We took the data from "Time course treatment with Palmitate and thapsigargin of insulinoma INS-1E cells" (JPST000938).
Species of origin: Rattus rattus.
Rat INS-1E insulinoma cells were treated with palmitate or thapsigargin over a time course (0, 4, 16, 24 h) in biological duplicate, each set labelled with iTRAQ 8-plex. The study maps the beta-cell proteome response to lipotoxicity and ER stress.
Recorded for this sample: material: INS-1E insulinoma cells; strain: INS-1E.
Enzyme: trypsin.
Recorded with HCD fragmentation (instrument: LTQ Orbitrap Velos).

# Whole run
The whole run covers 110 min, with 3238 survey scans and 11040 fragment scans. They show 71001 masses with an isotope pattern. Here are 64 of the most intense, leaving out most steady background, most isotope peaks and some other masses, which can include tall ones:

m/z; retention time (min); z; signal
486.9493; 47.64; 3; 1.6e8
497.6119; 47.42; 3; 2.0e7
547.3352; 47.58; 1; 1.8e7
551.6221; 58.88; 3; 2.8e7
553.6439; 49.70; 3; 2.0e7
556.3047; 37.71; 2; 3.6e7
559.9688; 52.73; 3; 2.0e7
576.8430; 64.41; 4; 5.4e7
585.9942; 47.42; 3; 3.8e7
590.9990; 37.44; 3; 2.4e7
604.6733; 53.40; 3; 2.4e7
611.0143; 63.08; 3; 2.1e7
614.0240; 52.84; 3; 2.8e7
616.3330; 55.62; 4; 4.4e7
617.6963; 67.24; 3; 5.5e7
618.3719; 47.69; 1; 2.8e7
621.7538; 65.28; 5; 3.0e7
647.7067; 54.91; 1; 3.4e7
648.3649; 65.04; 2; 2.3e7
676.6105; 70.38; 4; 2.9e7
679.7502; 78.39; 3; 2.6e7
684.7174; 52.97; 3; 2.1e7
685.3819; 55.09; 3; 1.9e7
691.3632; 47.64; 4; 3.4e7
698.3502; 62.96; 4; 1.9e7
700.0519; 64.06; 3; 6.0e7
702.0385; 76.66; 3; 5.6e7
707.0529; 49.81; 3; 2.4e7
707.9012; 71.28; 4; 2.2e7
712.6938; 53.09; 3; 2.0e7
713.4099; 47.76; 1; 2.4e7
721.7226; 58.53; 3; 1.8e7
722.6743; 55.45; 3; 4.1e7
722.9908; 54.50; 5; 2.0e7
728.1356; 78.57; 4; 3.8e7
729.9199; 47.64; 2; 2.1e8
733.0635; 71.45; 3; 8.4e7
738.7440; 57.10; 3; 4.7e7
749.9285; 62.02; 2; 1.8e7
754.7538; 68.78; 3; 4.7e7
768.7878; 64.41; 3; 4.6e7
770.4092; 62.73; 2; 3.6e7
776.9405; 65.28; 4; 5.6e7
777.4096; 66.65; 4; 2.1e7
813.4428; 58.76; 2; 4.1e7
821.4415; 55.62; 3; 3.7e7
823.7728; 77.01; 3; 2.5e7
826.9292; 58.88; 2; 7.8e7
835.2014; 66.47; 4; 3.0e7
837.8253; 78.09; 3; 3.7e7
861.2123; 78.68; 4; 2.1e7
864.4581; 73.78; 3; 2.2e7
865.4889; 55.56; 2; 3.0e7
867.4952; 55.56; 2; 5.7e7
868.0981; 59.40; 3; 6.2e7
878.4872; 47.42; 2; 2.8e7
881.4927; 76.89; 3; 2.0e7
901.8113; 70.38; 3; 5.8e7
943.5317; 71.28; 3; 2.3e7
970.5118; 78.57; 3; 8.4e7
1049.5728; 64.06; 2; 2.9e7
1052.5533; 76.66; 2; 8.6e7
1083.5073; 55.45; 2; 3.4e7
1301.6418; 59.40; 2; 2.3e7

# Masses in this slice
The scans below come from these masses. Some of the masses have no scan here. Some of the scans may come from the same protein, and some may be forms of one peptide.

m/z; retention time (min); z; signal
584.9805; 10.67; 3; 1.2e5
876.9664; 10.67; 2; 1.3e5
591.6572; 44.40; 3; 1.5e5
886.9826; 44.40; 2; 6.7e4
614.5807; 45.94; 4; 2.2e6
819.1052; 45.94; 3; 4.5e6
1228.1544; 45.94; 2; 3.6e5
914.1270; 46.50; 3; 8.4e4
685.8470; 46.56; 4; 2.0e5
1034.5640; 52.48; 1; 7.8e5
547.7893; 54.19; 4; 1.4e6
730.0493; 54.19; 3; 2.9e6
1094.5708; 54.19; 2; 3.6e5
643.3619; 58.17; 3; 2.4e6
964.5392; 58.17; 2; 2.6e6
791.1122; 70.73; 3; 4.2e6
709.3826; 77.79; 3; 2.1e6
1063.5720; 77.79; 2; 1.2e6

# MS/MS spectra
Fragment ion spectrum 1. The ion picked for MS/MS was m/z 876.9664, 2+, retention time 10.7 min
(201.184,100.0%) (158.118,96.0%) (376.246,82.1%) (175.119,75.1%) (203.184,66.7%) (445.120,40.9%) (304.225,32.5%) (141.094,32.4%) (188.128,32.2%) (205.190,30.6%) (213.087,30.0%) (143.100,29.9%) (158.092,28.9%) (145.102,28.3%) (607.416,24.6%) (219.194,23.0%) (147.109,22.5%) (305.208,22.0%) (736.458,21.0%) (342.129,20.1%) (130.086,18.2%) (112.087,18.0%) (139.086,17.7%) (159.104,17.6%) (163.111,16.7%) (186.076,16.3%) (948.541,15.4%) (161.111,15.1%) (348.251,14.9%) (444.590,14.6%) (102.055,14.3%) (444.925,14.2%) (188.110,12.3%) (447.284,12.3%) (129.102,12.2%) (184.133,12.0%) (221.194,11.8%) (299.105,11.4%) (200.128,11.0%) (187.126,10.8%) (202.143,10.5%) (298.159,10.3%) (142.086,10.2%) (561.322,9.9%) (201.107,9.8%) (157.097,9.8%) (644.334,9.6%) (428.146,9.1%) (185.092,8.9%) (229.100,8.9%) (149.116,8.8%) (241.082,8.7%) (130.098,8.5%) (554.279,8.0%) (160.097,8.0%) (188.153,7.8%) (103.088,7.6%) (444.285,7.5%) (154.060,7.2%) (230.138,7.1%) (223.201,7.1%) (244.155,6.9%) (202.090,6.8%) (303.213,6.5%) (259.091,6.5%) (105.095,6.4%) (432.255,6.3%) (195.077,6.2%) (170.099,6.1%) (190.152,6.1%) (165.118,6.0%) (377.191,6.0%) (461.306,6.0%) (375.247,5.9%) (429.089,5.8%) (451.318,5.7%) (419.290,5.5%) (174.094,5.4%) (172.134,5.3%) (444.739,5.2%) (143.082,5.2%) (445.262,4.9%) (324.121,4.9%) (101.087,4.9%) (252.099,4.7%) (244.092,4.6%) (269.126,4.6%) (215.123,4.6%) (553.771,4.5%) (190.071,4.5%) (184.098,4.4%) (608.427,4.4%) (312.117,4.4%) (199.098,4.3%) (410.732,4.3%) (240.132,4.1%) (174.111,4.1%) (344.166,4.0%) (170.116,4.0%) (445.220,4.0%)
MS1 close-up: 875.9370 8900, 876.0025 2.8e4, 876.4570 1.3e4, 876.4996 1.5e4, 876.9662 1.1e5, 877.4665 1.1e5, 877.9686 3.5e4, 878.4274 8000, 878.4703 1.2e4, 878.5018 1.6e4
Rank 1: [iTRAQ8plex]-AANEDPDEK[iTRAQ8plex]R
Reliability: 99%
From: Cyclic AMP-dependent transcription factor ATF-2 (Atf2, Q00969, Rattus norvegicus)
Fragment annotation:
* 102.055 = Imm-E
* 112.087 = Imm-R-NH3
* 158.092 = y1-NH3
* 175.119 = y1
* 305.208 = intact tag
* 348.251 = a1
* 376.246 = b1
* 419.290 = a2
* 447.284 = b2
* 561.322 = b3
* 607.416 = y2
* 608.427 = y2 iso1
* 736.458 = y3
* 948.541 = y5

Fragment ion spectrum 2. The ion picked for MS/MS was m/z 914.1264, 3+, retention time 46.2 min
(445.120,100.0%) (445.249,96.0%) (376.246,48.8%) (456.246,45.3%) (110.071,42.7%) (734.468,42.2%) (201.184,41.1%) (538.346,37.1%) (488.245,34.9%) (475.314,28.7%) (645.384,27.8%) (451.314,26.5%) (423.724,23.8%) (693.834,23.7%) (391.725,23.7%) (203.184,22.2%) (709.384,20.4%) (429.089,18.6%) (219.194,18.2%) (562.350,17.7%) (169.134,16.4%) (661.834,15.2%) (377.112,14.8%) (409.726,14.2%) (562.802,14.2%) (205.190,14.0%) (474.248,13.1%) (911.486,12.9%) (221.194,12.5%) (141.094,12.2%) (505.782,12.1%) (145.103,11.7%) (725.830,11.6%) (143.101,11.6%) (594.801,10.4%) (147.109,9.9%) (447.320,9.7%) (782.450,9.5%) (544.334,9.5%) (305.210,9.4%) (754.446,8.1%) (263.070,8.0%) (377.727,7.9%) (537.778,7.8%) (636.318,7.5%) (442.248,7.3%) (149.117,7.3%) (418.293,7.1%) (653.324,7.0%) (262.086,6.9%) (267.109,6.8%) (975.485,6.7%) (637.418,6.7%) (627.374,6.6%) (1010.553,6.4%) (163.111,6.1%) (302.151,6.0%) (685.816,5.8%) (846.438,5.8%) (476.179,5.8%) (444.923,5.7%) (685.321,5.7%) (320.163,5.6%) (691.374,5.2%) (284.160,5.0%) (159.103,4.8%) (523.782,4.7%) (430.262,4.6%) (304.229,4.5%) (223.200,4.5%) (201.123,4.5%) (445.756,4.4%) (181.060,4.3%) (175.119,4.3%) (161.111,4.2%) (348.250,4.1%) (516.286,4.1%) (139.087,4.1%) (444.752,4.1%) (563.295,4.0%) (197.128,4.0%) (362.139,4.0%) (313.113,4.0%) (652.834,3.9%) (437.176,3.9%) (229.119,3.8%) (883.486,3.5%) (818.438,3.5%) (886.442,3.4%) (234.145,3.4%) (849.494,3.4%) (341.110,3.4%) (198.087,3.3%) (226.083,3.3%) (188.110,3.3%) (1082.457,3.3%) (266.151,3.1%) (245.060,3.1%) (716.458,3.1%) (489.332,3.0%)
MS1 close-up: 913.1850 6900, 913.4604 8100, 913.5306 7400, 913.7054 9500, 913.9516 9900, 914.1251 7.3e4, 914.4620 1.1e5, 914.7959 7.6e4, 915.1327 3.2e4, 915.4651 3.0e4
Rank 1: [iTRAQ8plex]-AVSM[Oxidation]HEVNM[Oxidation]DVVENDPVSK[iTRAQ8plex]
Reliability: 99%
From: Sodium/calcium exchanger 1 (Slc8a1, Q01728, Rattus norvegicus)
Fragment annotation:
* 110.071 = Imm-H
* 266.151 = internal-PVS-H2O
* 284.160 = internal-PVS
* 305.210 = intact tag
* 348.250 = a1
* 362.139 = internal-M[Oxidation]DV
* 376.246 = b1
* 377.112 = internal-NM[Oxidation]D
* 423.724 = b5^2+
* 447.320 = a2
* 451.314 = y1
* 475.314 = b2
* 476.179 = internal-VNM[Oxidation]D
* 488.245 = b6^2+
* 537.778 = b7^2+
* 538.346 = y2
* 544.334 = b3-H2O
* 562.350 = b3
* 594.801 = b8^2+
* 637.418 = y3
* 645.384 = b4-CH4SO
* 691.374 = b4-H2O
* 709.384 = b4
* 716.458 = y4-H2O
* 725.830 = b10^2+
* 734.468 = y4
* 782.450 = b5-CH4SO
* 818.438 = a5
* 846.438 = b5
* 849.494 = y5
* 911.486 = b6-CH4SO
* 975.485 = b6
* 1010.553 = b7-CH4SO

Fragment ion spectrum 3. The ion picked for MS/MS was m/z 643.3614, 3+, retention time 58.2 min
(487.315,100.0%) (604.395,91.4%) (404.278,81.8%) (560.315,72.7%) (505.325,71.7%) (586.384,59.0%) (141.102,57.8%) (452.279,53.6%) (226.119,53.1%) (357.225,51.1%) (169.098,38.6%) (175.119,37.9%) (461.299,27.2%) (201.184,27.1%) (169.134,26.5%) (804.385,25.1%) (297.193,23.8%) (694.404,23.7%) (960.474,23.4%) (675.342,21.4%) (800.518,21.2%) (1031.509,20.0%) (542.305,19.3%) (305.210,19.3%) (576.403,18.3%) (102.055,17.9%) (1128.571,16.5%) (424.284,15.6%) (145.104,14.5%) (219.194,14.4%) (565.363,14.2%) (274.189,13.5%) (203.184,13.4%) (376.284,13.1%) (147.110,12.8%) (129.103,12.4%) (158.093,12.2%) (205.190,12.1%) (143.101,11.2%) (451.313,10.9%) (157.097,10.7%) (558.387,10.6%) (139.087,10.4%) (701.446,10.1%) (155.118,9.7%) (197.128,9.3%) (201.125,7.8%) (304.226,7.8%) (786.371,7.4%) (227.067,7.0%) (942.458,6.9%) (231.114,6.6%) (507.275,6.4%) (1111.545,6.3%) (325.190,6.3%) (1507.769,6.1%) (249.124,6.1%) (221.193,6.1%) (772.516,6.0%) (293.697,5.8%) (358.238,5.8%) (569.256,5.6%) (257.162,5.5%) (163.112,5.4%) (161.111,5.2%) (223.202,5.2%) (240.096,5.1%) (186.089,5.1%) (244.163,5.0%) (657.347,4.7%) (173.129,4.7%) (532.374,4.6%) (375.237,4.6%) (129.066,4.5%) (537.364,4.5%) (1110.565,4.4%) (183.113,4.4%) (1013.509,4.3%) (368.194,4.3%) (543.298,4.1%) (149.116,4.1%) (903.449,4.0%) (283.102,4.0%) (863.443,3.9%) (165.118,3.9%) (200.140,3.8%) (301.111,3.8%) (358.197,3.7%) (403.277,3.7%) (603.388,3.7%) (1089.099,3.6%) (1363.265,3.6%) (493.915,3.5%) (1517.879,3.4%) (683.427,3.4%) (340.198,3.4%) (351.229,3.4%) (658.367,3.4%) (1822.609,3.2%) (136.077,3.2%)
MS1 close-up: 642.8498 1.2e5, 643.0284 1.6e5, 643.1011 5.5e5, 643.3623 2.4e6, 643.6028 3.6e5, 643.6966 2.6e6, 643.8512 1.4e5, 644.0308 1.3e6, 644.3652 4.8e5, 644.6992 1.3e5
Rank 1: [iTRAQ8plex]-VTVPVPAGVEDGQTVR
Reliability: 99%
From: DnaJ homolog subfamily A member 3, mitochondrial (Dnaja3, A6K4R9, Rattus norvegicus)
Fragment annotation:
* 102.055 = Imm-E
* 129.066 = internal-AG
* 129.103 = internal-GV-CO
* 141.102 = internal-PA-CO
* 157.097 = internal-GV
* 158.093 = y1-NH3
* 169.098 = internal-PA
* 169.134 = internal-VP-CO
* 173.129 = internal-TV-CO
* 175.119 = y1
* 183.113 = internal-TV-H2O
* 186.089 = internal-GQ
* 197.128 = internal-VP
* 201.125 = internal-TV
* 226.119 = internal-PAG
* 257.162 = y2-NH3
* 274.189 = y2
* 301.111 = internal-DGQ
* 305.210 = intact tag
* 325.190 = internal-VPAG
* 357.225 = y3-H2O
* 375.237 = y3
* 376.284 = a1
* 404.278 = b1
* 487.315 = b2-H2O
* 505.325 = b2
* 542.305 = y5-H2O
* 543.298 = y5-NH3
* 560.315 = y5
* 569.256 = internal-PAGVED
* 576.403 = a3
* 586.384 = b3-H2O
* 604.395 = b3
* 675.342 = y6
* 683.427 = b4-H2O
* 701.446 = b4
* 772.516 = a5
* 786.371 = y7-H2O
* 800.518 = b5
* 804.385 = y7
* 903.449 = y8
* 942.458 = y9-H2O
* 960.474 = y9
* 1013.509 = y10-H2O
* 1031.509 = y10
* 1110.565 = y11-H2O
* 1111.545 = y11-NH3
* 1128.571 = y11
* 1507.769 = y15-NH3

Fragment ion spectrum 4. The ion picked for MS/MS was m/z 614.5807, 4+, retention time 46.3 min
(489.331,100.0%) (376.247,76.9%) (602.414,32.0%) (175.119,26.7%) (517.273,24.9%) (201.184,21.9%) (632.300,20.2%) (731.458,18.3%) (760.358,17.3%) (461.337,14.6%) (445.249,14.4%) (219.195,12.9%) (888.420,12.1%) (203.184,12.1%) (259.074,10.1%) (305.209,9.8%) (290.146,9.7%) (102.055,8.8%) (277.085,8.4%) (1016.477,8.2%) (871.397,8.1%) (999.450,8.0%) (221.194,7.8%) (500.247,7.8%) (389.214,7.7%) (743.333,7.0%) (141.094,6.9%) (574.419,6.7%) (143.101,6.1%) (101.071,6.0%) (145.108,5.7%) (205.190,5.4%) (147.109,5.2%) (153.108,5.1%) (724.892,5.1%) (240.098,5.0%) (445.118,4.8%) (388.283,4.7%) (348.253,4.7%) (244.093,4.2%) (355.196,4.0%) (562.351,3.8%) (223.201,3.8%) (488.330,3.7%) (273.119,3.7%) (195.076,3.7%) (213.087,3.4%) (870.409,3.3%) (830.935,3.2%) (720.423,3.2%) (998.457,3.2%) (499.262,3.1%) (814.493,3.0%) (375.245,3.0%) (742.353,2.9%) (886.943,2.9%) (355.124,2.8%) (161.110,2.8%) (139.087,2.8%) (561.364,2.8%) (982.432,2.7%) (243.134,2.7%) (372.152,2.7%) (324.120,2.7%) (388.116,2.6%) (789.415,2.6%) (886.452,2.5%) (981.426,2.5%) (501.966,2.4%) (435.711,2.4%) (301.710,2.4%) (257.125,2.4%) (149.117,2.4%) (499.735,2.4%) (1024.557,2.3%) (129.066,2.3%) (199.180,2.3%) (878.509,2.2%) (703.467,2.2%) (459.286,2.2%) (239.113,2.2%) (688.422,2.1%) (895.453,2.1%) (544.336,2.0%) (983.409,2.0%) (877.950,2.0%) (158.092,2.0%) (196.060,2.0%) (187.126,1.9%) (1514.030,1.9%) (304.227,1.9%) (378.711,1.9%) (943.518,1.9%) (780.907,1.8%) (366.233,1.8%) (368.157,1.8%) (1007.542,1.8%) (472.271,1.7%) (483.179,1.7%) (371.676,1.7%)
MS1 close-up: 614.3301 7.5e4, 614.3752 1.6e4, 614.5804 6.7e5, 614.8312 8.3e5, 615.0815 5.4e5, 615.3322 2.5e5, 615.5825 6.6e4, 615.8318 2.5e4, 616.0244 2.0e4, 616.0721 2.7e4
Rank 1: [iTRAQ8plex]-ALIEM[Oxidation]EK[iTRAQ8plex]QQQDQVDR
Reliability: 99%
From: Non-POU domain-containing octamer-binding protein (Nono, Q5FVM4, Rattus norvegicus)
Fragment annotation:
* 101.071 = Imm-Q
* 102.055 = Imm-E
* 158.092 = y1-NH3
* 175.119 = y1
* 243.134 = internal-IE
* 244.093 = internal-QD
* 257.125 = internal-QQ
* 259.074 = internal-EM[Oxidation]-H2O
* 273.119 = y2-NH3
* 277.085 = internal-EM[Oxidation]
* 290.146 = y2
* 305.209 = intact tag
* 348.253 = a1
* 371.676 = y6-H2O^2+
* 372.152 = internal-QQD
* 376.247 = b1
* 389.214 = y3
* 435.711 = y7-H2O^2+
* 461.337 = a2
* 489.331 = b2
* 499.262 = y4-H2O
* 499.735 = y8-H2O^2+
* 500.247 = y4-NH3
* 517.273 = y4
* 544.336 = internal-EK[iTRAQ8plex]-H2O
* 561.364 = internal-K[iTRAQ8plex]Q
* 562.351 = internal-EK[iTRAQ8plex]
* 574.419 = a3
* 602.414 = b3
* 632.300 = y5
* 703.467 = a4
* 720.423 = b7^2+
* 724.892 = y9^2+
* 731.458 = b4
* 742.353 = y6-H2O
* 743.333 = y6-NH3
* 760.358 = y6
* 780.907 = y10-NH3^2+
* 789.415 = y10^2+
* 814.493 = b5-CH4SO
* 870.409 = y7-H2O
* 871.397 = y7-NH3
* 888.420 = y7
* 998.457 = y8-H2O
* 999.450 = y8-NH3
* 1007.542 = b6
* 1016.477 = y8

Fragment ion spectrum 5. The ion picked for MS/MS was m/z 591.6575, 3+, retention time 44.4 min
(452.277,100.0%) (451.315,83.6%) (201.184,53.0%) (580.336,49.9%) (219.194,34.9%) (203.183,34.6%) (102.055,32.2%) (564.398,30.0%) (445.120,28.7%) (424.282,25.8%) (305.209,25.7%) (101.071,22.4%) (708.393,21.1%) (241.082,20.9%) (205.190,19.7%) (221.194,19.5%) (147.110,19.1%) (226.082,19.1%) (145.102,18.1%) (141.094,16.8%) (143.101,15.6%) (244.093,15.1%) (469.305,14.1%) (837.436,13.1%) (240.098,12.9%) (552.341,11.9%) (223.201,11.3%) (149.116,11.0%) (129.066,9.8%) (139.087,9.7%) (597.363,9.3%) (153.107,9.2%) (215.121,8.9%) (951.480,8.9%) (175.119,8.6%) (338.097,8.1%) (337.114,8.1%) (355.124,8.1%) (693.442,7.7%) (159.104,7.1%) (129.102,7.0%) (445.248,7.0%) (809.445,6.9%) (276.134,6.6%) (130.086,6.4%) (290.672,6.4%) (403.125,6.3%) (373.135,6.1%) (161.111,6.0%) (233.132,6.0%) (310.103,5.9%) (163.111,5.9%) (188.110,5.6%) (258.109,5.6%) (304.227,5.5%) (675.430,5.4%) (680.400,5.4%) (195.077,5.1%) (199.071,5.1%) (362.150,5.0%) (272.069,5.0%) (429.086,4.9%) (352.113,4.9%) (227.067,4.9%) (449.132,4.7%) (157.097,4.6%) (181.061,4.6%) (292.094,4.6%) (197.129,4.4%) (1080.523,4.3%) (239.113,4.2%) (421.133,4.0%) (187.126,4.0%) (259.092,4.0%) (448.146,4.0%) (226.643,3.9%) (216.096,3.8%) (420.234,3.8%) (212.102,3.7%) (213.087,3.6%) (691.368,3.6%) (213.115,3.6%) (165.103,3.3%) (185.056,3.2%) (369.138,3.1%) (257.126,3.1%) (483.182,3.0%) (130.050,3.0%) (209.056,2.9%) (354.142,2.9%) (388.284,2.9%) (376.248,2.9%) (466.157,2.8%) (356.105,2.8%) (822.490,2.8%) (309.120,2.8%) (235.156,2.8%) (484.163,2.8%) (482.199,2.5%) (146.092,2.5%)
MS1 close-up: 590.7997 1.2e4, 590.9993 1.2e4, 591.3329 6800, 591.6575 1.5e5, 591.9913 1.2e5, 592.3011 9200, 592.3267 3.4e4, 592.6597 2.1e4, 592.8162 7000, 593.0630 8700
Rank 1: [iTRAQ8plex]-FQQENEELK[iTRAQ8plex]
Reliability: 99%
From: Microtubule-associated tumor suppressor 1 homolog (Mtus1, Q6IMY1, Rattus norvegicus)
Fragment annotation:
* 101.071 = Imm-Q
* 102.055 = Imm-E
* 305.209 = intact tag
* 355.124 = internal-ENE-H2O
* 373.135 = internal-ENE
* 424.282 = a1
* 451.315 = y1
* 452.277 = b1
* 552.341 = a2
* 564.398 = y2
* 580.336 = b2
* 675.430 = y3-H2O
* 680.400 = a3
* 691.368 = b3-NH3
* 693.442 = y3
* 708.393 = b3
* 809.445 = a4
* 822.490 = y4
* 837.436 = b4
* 951.480 = b5
* 1080.523 = b6

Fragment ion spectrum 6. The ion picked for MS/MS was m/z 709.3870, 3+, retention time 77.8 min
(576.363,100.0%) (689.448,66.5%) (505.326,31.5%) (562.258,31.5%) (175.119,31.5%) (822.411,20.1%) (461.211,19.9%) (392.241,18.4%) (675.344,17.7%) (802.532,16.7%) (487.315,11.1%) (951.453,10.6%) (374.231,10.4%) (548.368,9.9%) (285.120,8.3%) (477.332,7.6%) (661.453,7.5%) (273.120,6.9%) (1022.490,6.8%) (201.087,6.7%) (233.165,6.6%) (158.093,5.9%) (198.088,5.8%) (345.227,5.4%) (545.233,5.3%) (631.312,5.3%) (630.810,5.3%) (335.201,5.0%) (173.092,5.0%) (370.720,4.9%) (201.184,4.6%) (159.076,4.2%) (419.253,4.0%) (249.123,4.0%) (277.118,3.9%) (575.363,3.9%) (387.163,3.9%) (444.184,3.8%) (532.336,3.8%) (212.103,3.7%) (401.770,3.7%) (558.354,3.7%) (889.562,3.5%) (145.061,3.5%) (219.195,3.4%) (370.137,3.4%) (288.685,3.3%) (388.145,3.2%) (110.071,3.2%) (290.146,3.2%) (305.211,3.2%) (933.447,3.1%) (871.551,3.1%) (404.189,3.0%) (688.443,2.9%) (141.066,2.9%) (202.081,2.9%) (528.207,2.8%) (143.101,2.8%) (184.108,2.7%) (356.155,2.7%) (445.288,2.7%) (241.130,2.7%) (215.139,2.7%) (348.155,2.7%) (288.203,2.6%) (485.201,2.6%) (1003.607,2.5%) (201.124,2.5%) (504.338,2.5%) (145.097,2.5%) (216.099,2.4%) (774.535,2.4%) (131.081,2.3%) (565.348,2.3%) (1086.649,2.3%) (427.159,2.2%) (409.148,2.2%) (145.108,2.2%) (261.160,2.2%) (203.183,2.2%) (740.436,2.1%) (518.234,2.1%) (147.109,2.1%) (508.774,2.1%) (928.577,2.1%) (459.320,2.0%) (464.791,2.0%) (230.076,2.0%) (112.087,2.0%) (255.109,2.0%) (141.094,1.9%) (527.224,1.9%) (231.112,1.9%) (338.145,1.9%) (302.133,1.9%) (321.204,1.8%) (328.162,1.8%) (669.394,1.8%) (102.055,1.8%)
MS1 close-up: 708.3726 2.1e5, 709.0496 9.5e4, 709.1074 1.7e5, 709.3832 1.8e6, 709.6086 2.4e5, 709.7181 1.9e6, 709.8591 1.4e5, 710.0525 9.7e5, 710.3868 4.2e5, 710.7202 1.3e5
Rank 1: [iTRAQ8plex]-SLALLSGGTAEFITGNDR
Reliability: 99%
From: von Willebrand factor A domain-containing protein 5A (Vwa5al1, D4A1U8, Rattus norvegicus)
Fragment annotation:
* 102.055 = Imm-E
* 112.087 = Imm-R-NH3
* 131.081 = internal-GT-CO
* 141.066 = internal-GT-H2O
* 145.061 = internal-SG
* 145.097 = internal-TA-CO
* 158.093 = y1-NH3
* 159.076 = internal-GT
* 173.092 = internal-TA
* 175.119 = y1
* 198.088 = internal-GGT-H2O
* 201.087 = internal-AE
* 201.124 = internal-LS
* 202.081 = internal-SGG
* 215.139 = internal-IT
* 216.099 = internal-GGT
* 230.076 = internal-ND
* 231.112 = y4^2+
* 233.165 = internal-FI-CO
* 249.123 = internal-EF-CO
* 261.160 = internal-FI
* 273.120 = y2-NH3
* 277.118 = internal-EF
* 290.146 = y2
* 302.133 = internal-TAE
* 305.211 = intact tag
* 348.155 = internal-AEF
* 387.163 = y3-NH3
* 388.145 = internal-TGND
* 392.241 = b1
* 404.189 = y3
* 444.184 = y4-NH3
* 461.211 = y4
* 477.332 = a2
* 487.315 = b2-H2O
* 505.326 = b2
* 545.233 = y5-NH3
* 548.368 = a3
* 558.354 = b3-H2O
* 562.258 = y5
* 576.363 = b3
* 661.453 = a4
* 675.344 = y6
* 689.448 = b4
* 774.535 = a5
* 802.532 = b5
* 822.411 = y7
* 871.551 = b6-H2O
* 889.562 = b6
* 928.577 = b7-H2O
* 933.447 = y8-H2O
* 951.453 = y8
* 1003.607 = b8
* 1022.490 = y9
* 1086.649 = b9-H2O

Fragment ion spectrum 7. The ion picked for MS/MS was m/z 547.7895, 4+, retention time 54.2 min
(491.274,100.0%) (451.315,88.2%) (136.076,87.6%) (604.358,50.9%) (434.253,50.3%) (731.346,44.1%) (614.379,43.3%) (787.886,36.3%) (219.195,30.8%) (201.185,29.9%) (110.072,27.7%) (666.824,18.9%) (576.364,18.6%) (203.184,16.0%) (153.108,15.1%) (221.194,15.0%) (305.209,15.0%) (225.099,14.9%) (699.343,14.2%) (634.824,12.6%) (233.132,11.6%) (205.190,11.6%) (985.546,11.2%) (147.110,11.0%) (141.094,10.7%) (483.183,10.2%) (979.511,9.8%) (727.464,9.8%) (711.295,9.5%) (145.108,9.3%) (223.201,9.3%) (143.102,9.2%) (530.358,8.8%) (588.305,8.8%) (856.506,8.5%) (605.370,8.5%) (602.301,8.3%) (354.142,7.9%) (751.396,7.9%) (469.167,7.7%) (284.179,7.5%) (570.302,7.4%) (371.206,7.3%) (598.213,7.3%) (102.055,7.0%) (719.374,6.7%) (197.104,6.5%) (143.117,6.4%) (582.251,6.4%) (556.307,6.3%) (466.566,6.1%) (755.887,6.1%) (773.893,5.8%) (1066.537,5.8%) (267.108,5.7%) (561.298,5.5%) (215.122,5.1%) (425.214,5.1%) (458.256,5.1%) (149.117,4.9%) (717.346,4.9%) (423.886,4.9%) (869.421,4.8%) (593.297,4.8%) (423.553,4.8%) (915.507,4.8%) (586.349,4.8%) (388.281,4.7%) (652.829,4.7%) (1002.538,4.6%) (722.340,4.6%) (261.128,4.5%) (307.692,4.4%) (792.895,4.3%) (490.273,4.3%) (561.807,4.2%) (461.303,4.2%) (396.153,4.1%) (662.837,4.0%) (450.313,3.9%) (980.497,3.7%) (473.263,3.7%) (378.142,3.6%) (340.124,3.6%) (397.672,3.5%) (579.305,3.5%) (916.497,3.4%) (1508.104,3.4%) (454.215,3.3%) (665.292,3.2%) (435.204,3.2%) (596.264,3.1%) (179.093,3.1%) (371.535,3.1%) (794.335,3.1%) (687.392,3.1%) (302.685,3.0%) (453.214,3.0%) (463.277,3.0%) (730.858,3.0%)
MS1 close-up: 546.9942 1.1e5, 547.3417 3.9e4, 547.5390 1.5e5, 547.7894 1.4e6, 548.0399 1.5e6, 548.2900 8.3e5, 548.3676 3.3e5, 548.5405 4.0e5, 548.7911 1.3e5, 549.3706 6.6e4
Rank 1: [iTRAQ8plex]-EGLM[Oxidation]LDSHEELYK[iTRAQ8plex]
Reliability: 99%
From: Cytoplasmic dynein 1 heavy chain 1 (Dync1h1, P38650, Rattus norvegicus)
Fragment annotation:
* 102.055 = Imm-E
* 110.072 = Imm-H
* 136.076 = Imm-Y
* 197.104 = internal-SH-CO
* 225.099 = internal-SH
* 233.132 = internal-LM[Oxidation]-CO
* 261.128 = internal-LM[Oxidation]
* 267.108 = internal-HE
* 305.209 = intact tag
* 307.692 = y2^2+
* 340.124 = internal-DSH
* 354.142 = internal-SHE
* 378.142 = internal-HEE-H2O
* 396.153 = internal-HEE
* 434.253 = b1
* 451.315 = y1
* 453.214 = internal-LDSH
* 463.277 = a2
* 469.167 = internal-DSHE
* 473.263 = b2-H2O
* 483.183 = internal-SHEE
* 491.274 = b2
* 561.807 = y6^2+
* 576.364 = a3
* 586.349 = b3-H2O
* 593.297 = b8-H2O^2+
* 602.301 = b8^2+
* 604.358 = b3
* 605.370 = b3 iso1
* 614.379 = y2
* 662.837 = y8^2+
* 666.824 = b9^2+
* 687.392 = b4-CH4SO
* 719.374 = y9^2+
* 722.340 = b10-H2O^2+
* 727.464 = y3
* 731.346 = b10^2+
* 751.396 = b4
* 787.886 = b11^2+
* 792.895 = y10^2+
* 856.506 = y4
* 869.421 = b12^2+
* 915.507 = b6-CH4SO
* 916.497 = b6-CH4SO iso1
* 979.511 = b6
* 985.546 = y5
* 1002.538 = b7-CH4SO
* 1066.537 = b7

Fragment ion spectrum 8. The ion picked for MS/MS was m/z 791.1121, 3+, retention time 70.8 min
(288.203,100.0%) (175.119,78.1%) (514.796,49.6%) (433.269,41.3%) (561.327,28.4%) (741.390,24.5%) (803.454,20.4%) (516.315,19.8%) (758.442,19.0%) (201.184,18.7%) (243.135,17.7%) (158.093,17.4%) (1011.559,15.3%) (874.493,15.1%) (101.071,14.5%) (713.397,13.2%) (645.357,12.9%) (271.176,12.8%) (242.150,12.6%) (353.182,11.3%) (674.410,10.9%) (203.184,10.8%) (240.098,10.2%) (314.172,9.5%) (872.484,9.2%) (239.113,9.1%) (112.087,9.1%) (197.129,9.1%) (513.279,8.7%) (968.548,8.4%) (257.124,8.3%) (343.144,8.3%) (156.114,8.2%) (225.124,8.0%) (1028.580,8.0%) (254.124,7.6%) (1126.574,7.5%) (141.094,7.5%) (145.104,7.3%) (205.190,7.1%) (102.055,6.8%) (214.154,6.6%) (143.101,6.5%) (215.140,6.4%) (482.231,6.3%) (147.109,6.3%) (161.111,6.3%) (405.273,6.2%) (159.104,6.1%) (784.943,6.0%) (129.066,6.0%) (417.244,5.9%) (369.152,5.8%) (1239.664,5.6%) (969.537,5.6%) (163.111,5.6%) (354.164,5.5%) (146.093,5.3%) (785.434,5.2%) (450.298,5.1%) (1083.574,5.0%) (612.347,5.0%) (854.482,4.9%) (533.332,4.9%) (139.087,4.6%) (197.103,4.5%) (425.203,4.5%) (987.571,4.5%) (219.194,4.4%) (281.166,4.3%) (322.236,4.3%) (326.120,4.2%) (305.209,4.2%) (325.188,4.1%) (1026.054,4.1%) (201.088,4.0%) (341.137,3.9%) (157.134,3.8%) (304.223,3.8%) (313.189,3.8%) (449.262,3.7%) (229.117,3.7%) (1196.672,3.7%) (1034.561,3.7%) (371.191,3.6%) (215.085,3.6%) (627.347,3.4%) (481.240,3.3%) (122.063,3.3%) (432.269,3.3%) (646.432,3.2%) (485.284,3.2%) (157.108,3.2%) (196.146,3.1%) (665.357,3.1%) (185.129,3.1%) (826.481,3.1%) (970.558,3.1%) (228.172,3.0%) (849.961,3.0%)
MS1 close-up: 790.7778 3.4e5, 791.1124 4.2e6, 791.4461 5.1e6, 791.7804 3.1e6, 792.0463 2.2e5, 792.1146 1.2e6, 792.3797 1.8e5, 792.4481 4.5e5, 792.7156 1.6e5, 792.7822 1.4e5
Rank 1: [iTRAQ8plex]-QQLEALQLDGGRLEVELR
Reliability: 99%
From: Keratin, type II cytoskeletal 7 (Krt7, A6KCP5, Rattus norvegicus) (or a close relative)
Fragment annotation:
* 101.071 = Imm-Q
* 102.055 = Imm-E
* 112.087 = Imm-R-NH3
* 157.108 = y1-H2O
* 157.134 = internal-AL-CO
* 158.093 = y1-NH3
* 175.119 = y1
* 185.129 = internal-AL
* 201.088 = internal-EA
* 214.154 = internal-QL-CO
* 215.140 = internal-LE-CO
* 225.124 = internal-LE-H2O
* 229.117 = internal-LD
* 242.150 = internal-QL
* 243.135 = internal-LE
* 271.176 = y2-NH3
* 288.203 = y2
* 305.209 = intact tag
* 313.189 = internal-ALQ
* 314.172 = y5-H2O^2+
* 353.182 = internal-QLE-H2O
* 371.191 = internal-QLE
* 405.273 = a1
* 417.244 = y3
* 433.269 = b1
* 449.262 = y7-NH3^2+
* 514.796 = y9^2+
* 516.315 = y4
* 533.332 = a2
* 561.327 = b2
* 627.347 = y5-H2O
* 645.357 = y5
* 674.410 = b3
* 758.442 = y6
* 784.943 = y14^2+
* 785.434 = prec-NH3^3+
* 803.454 = b4
* 874.493 = b5
* 970.558 = b6-NH3
* 987.571 = b6
* 1011.559 = y9-NH3
* 1028.580 = y9
* 1126.574 = y10-NH3
* 1239.664 = y11-NH3

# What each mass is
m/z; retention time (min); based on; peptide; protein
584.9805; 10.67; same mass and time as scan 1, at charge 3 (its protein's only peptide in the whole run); [iTRAQ8plex]-AANEDPDEK[iTRAQ8plex]R; Atf2 (rests on one peptide)
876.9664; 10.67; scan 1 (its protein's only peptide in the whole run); [iTRAQ8plex]-AANEDPDEK[iTRAQ8plex]R; Atf2 (rests on one peptide)
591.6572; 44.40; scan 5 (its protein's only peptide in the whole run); [iTRAQ8plex]-FQQENEELK[iTRAQ8plex]; Mtus1 (rests on one peptide)
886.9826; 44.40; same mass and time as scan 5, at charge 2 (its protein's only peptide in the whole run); [iTRAQ8plex]-FQQENEELK[iTRAQ8plex]; Mtus1 (rests on one peptide)
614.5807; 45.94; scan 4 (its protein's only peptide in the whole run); [iTRAQ8plex]-ALIEM[Oxidation]EK[iTRAQ8plex]QQQDQVDR; Nono (rests on one peptide)
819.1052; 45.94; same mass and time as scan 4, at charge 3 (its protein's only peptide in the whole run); [iTRAQ8plex]-ALIEM[Oxidation]EK[iTRAQ8plex]QQQDQVDR; Nono (rests on one peptide)
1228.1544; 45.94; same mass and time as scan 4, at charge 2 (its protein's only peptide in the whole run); [iTRAQ8plex]-ALIEM[Oxidation]EK[iTRAQ8plex]QQQDQVDR; Nono (rests on one peptide)
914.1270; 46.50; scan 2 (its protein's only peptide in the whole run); [iTRAQ8plex]-AVSM[Oxidation]HEVNM[Oxidation]DVVENDPVSK[iTRAQ8plex]; Slc8a1 (rests on one peptide)
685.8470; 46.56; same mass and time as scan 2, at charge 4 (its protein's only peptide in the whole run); [iTRAQ8plex]-AVSM[Oxidation]HEVNM[Oxidation]DVVENDPVSK[iTRAQ8plex]; Slc8a1 (rests on one peptide)
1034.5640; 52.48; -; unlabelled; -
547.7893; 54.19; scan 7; [iTRAQ8plex]-EGLM[Oxidation]LDSHEELYK[iTRAQ8plex]; Dync1h1
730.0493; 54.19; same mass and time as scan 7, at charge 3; [iTRAQ8plex]-EGLM[Oxidation]LDSHEELYK[iTRAQ8plex]; Dync1h1
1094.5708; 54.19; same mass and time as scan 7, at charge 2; [iTRAQ8plex]-EGLM[Oxidation]LDSHEELYK[iTRAQ8plex]; Dync1h1
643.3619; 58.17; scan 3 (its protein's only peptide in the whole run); [iTRAQ8plex]-VTVPVPAGVEDGQTVR; Dnaja3 (rests on one peptide)
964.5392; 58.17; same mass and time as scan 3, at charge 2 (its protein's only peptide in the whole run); [iTRAQ8plex]-VTVPVPAGVEDGQTVR; Dnaja3 (rests on one peptide)
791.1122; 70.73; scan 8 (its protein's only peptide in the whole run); [iTRAQ8plex]-QQLEALQLDGGRLEVELR; Krt7 (or a close relative) (rests on one peptide)
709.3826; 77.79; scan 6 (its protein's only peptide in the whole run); [iTRAQ8plex]-SLALLSGGTAEFITGNDR; Vwa5al1 (rests on one peptide)
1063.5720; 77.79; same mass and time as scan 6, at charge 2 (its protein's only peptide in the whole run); [iTRAQ8plex]-SLALLSGGTAEFITGNDR; Vwa5al1 (rests on one peptide)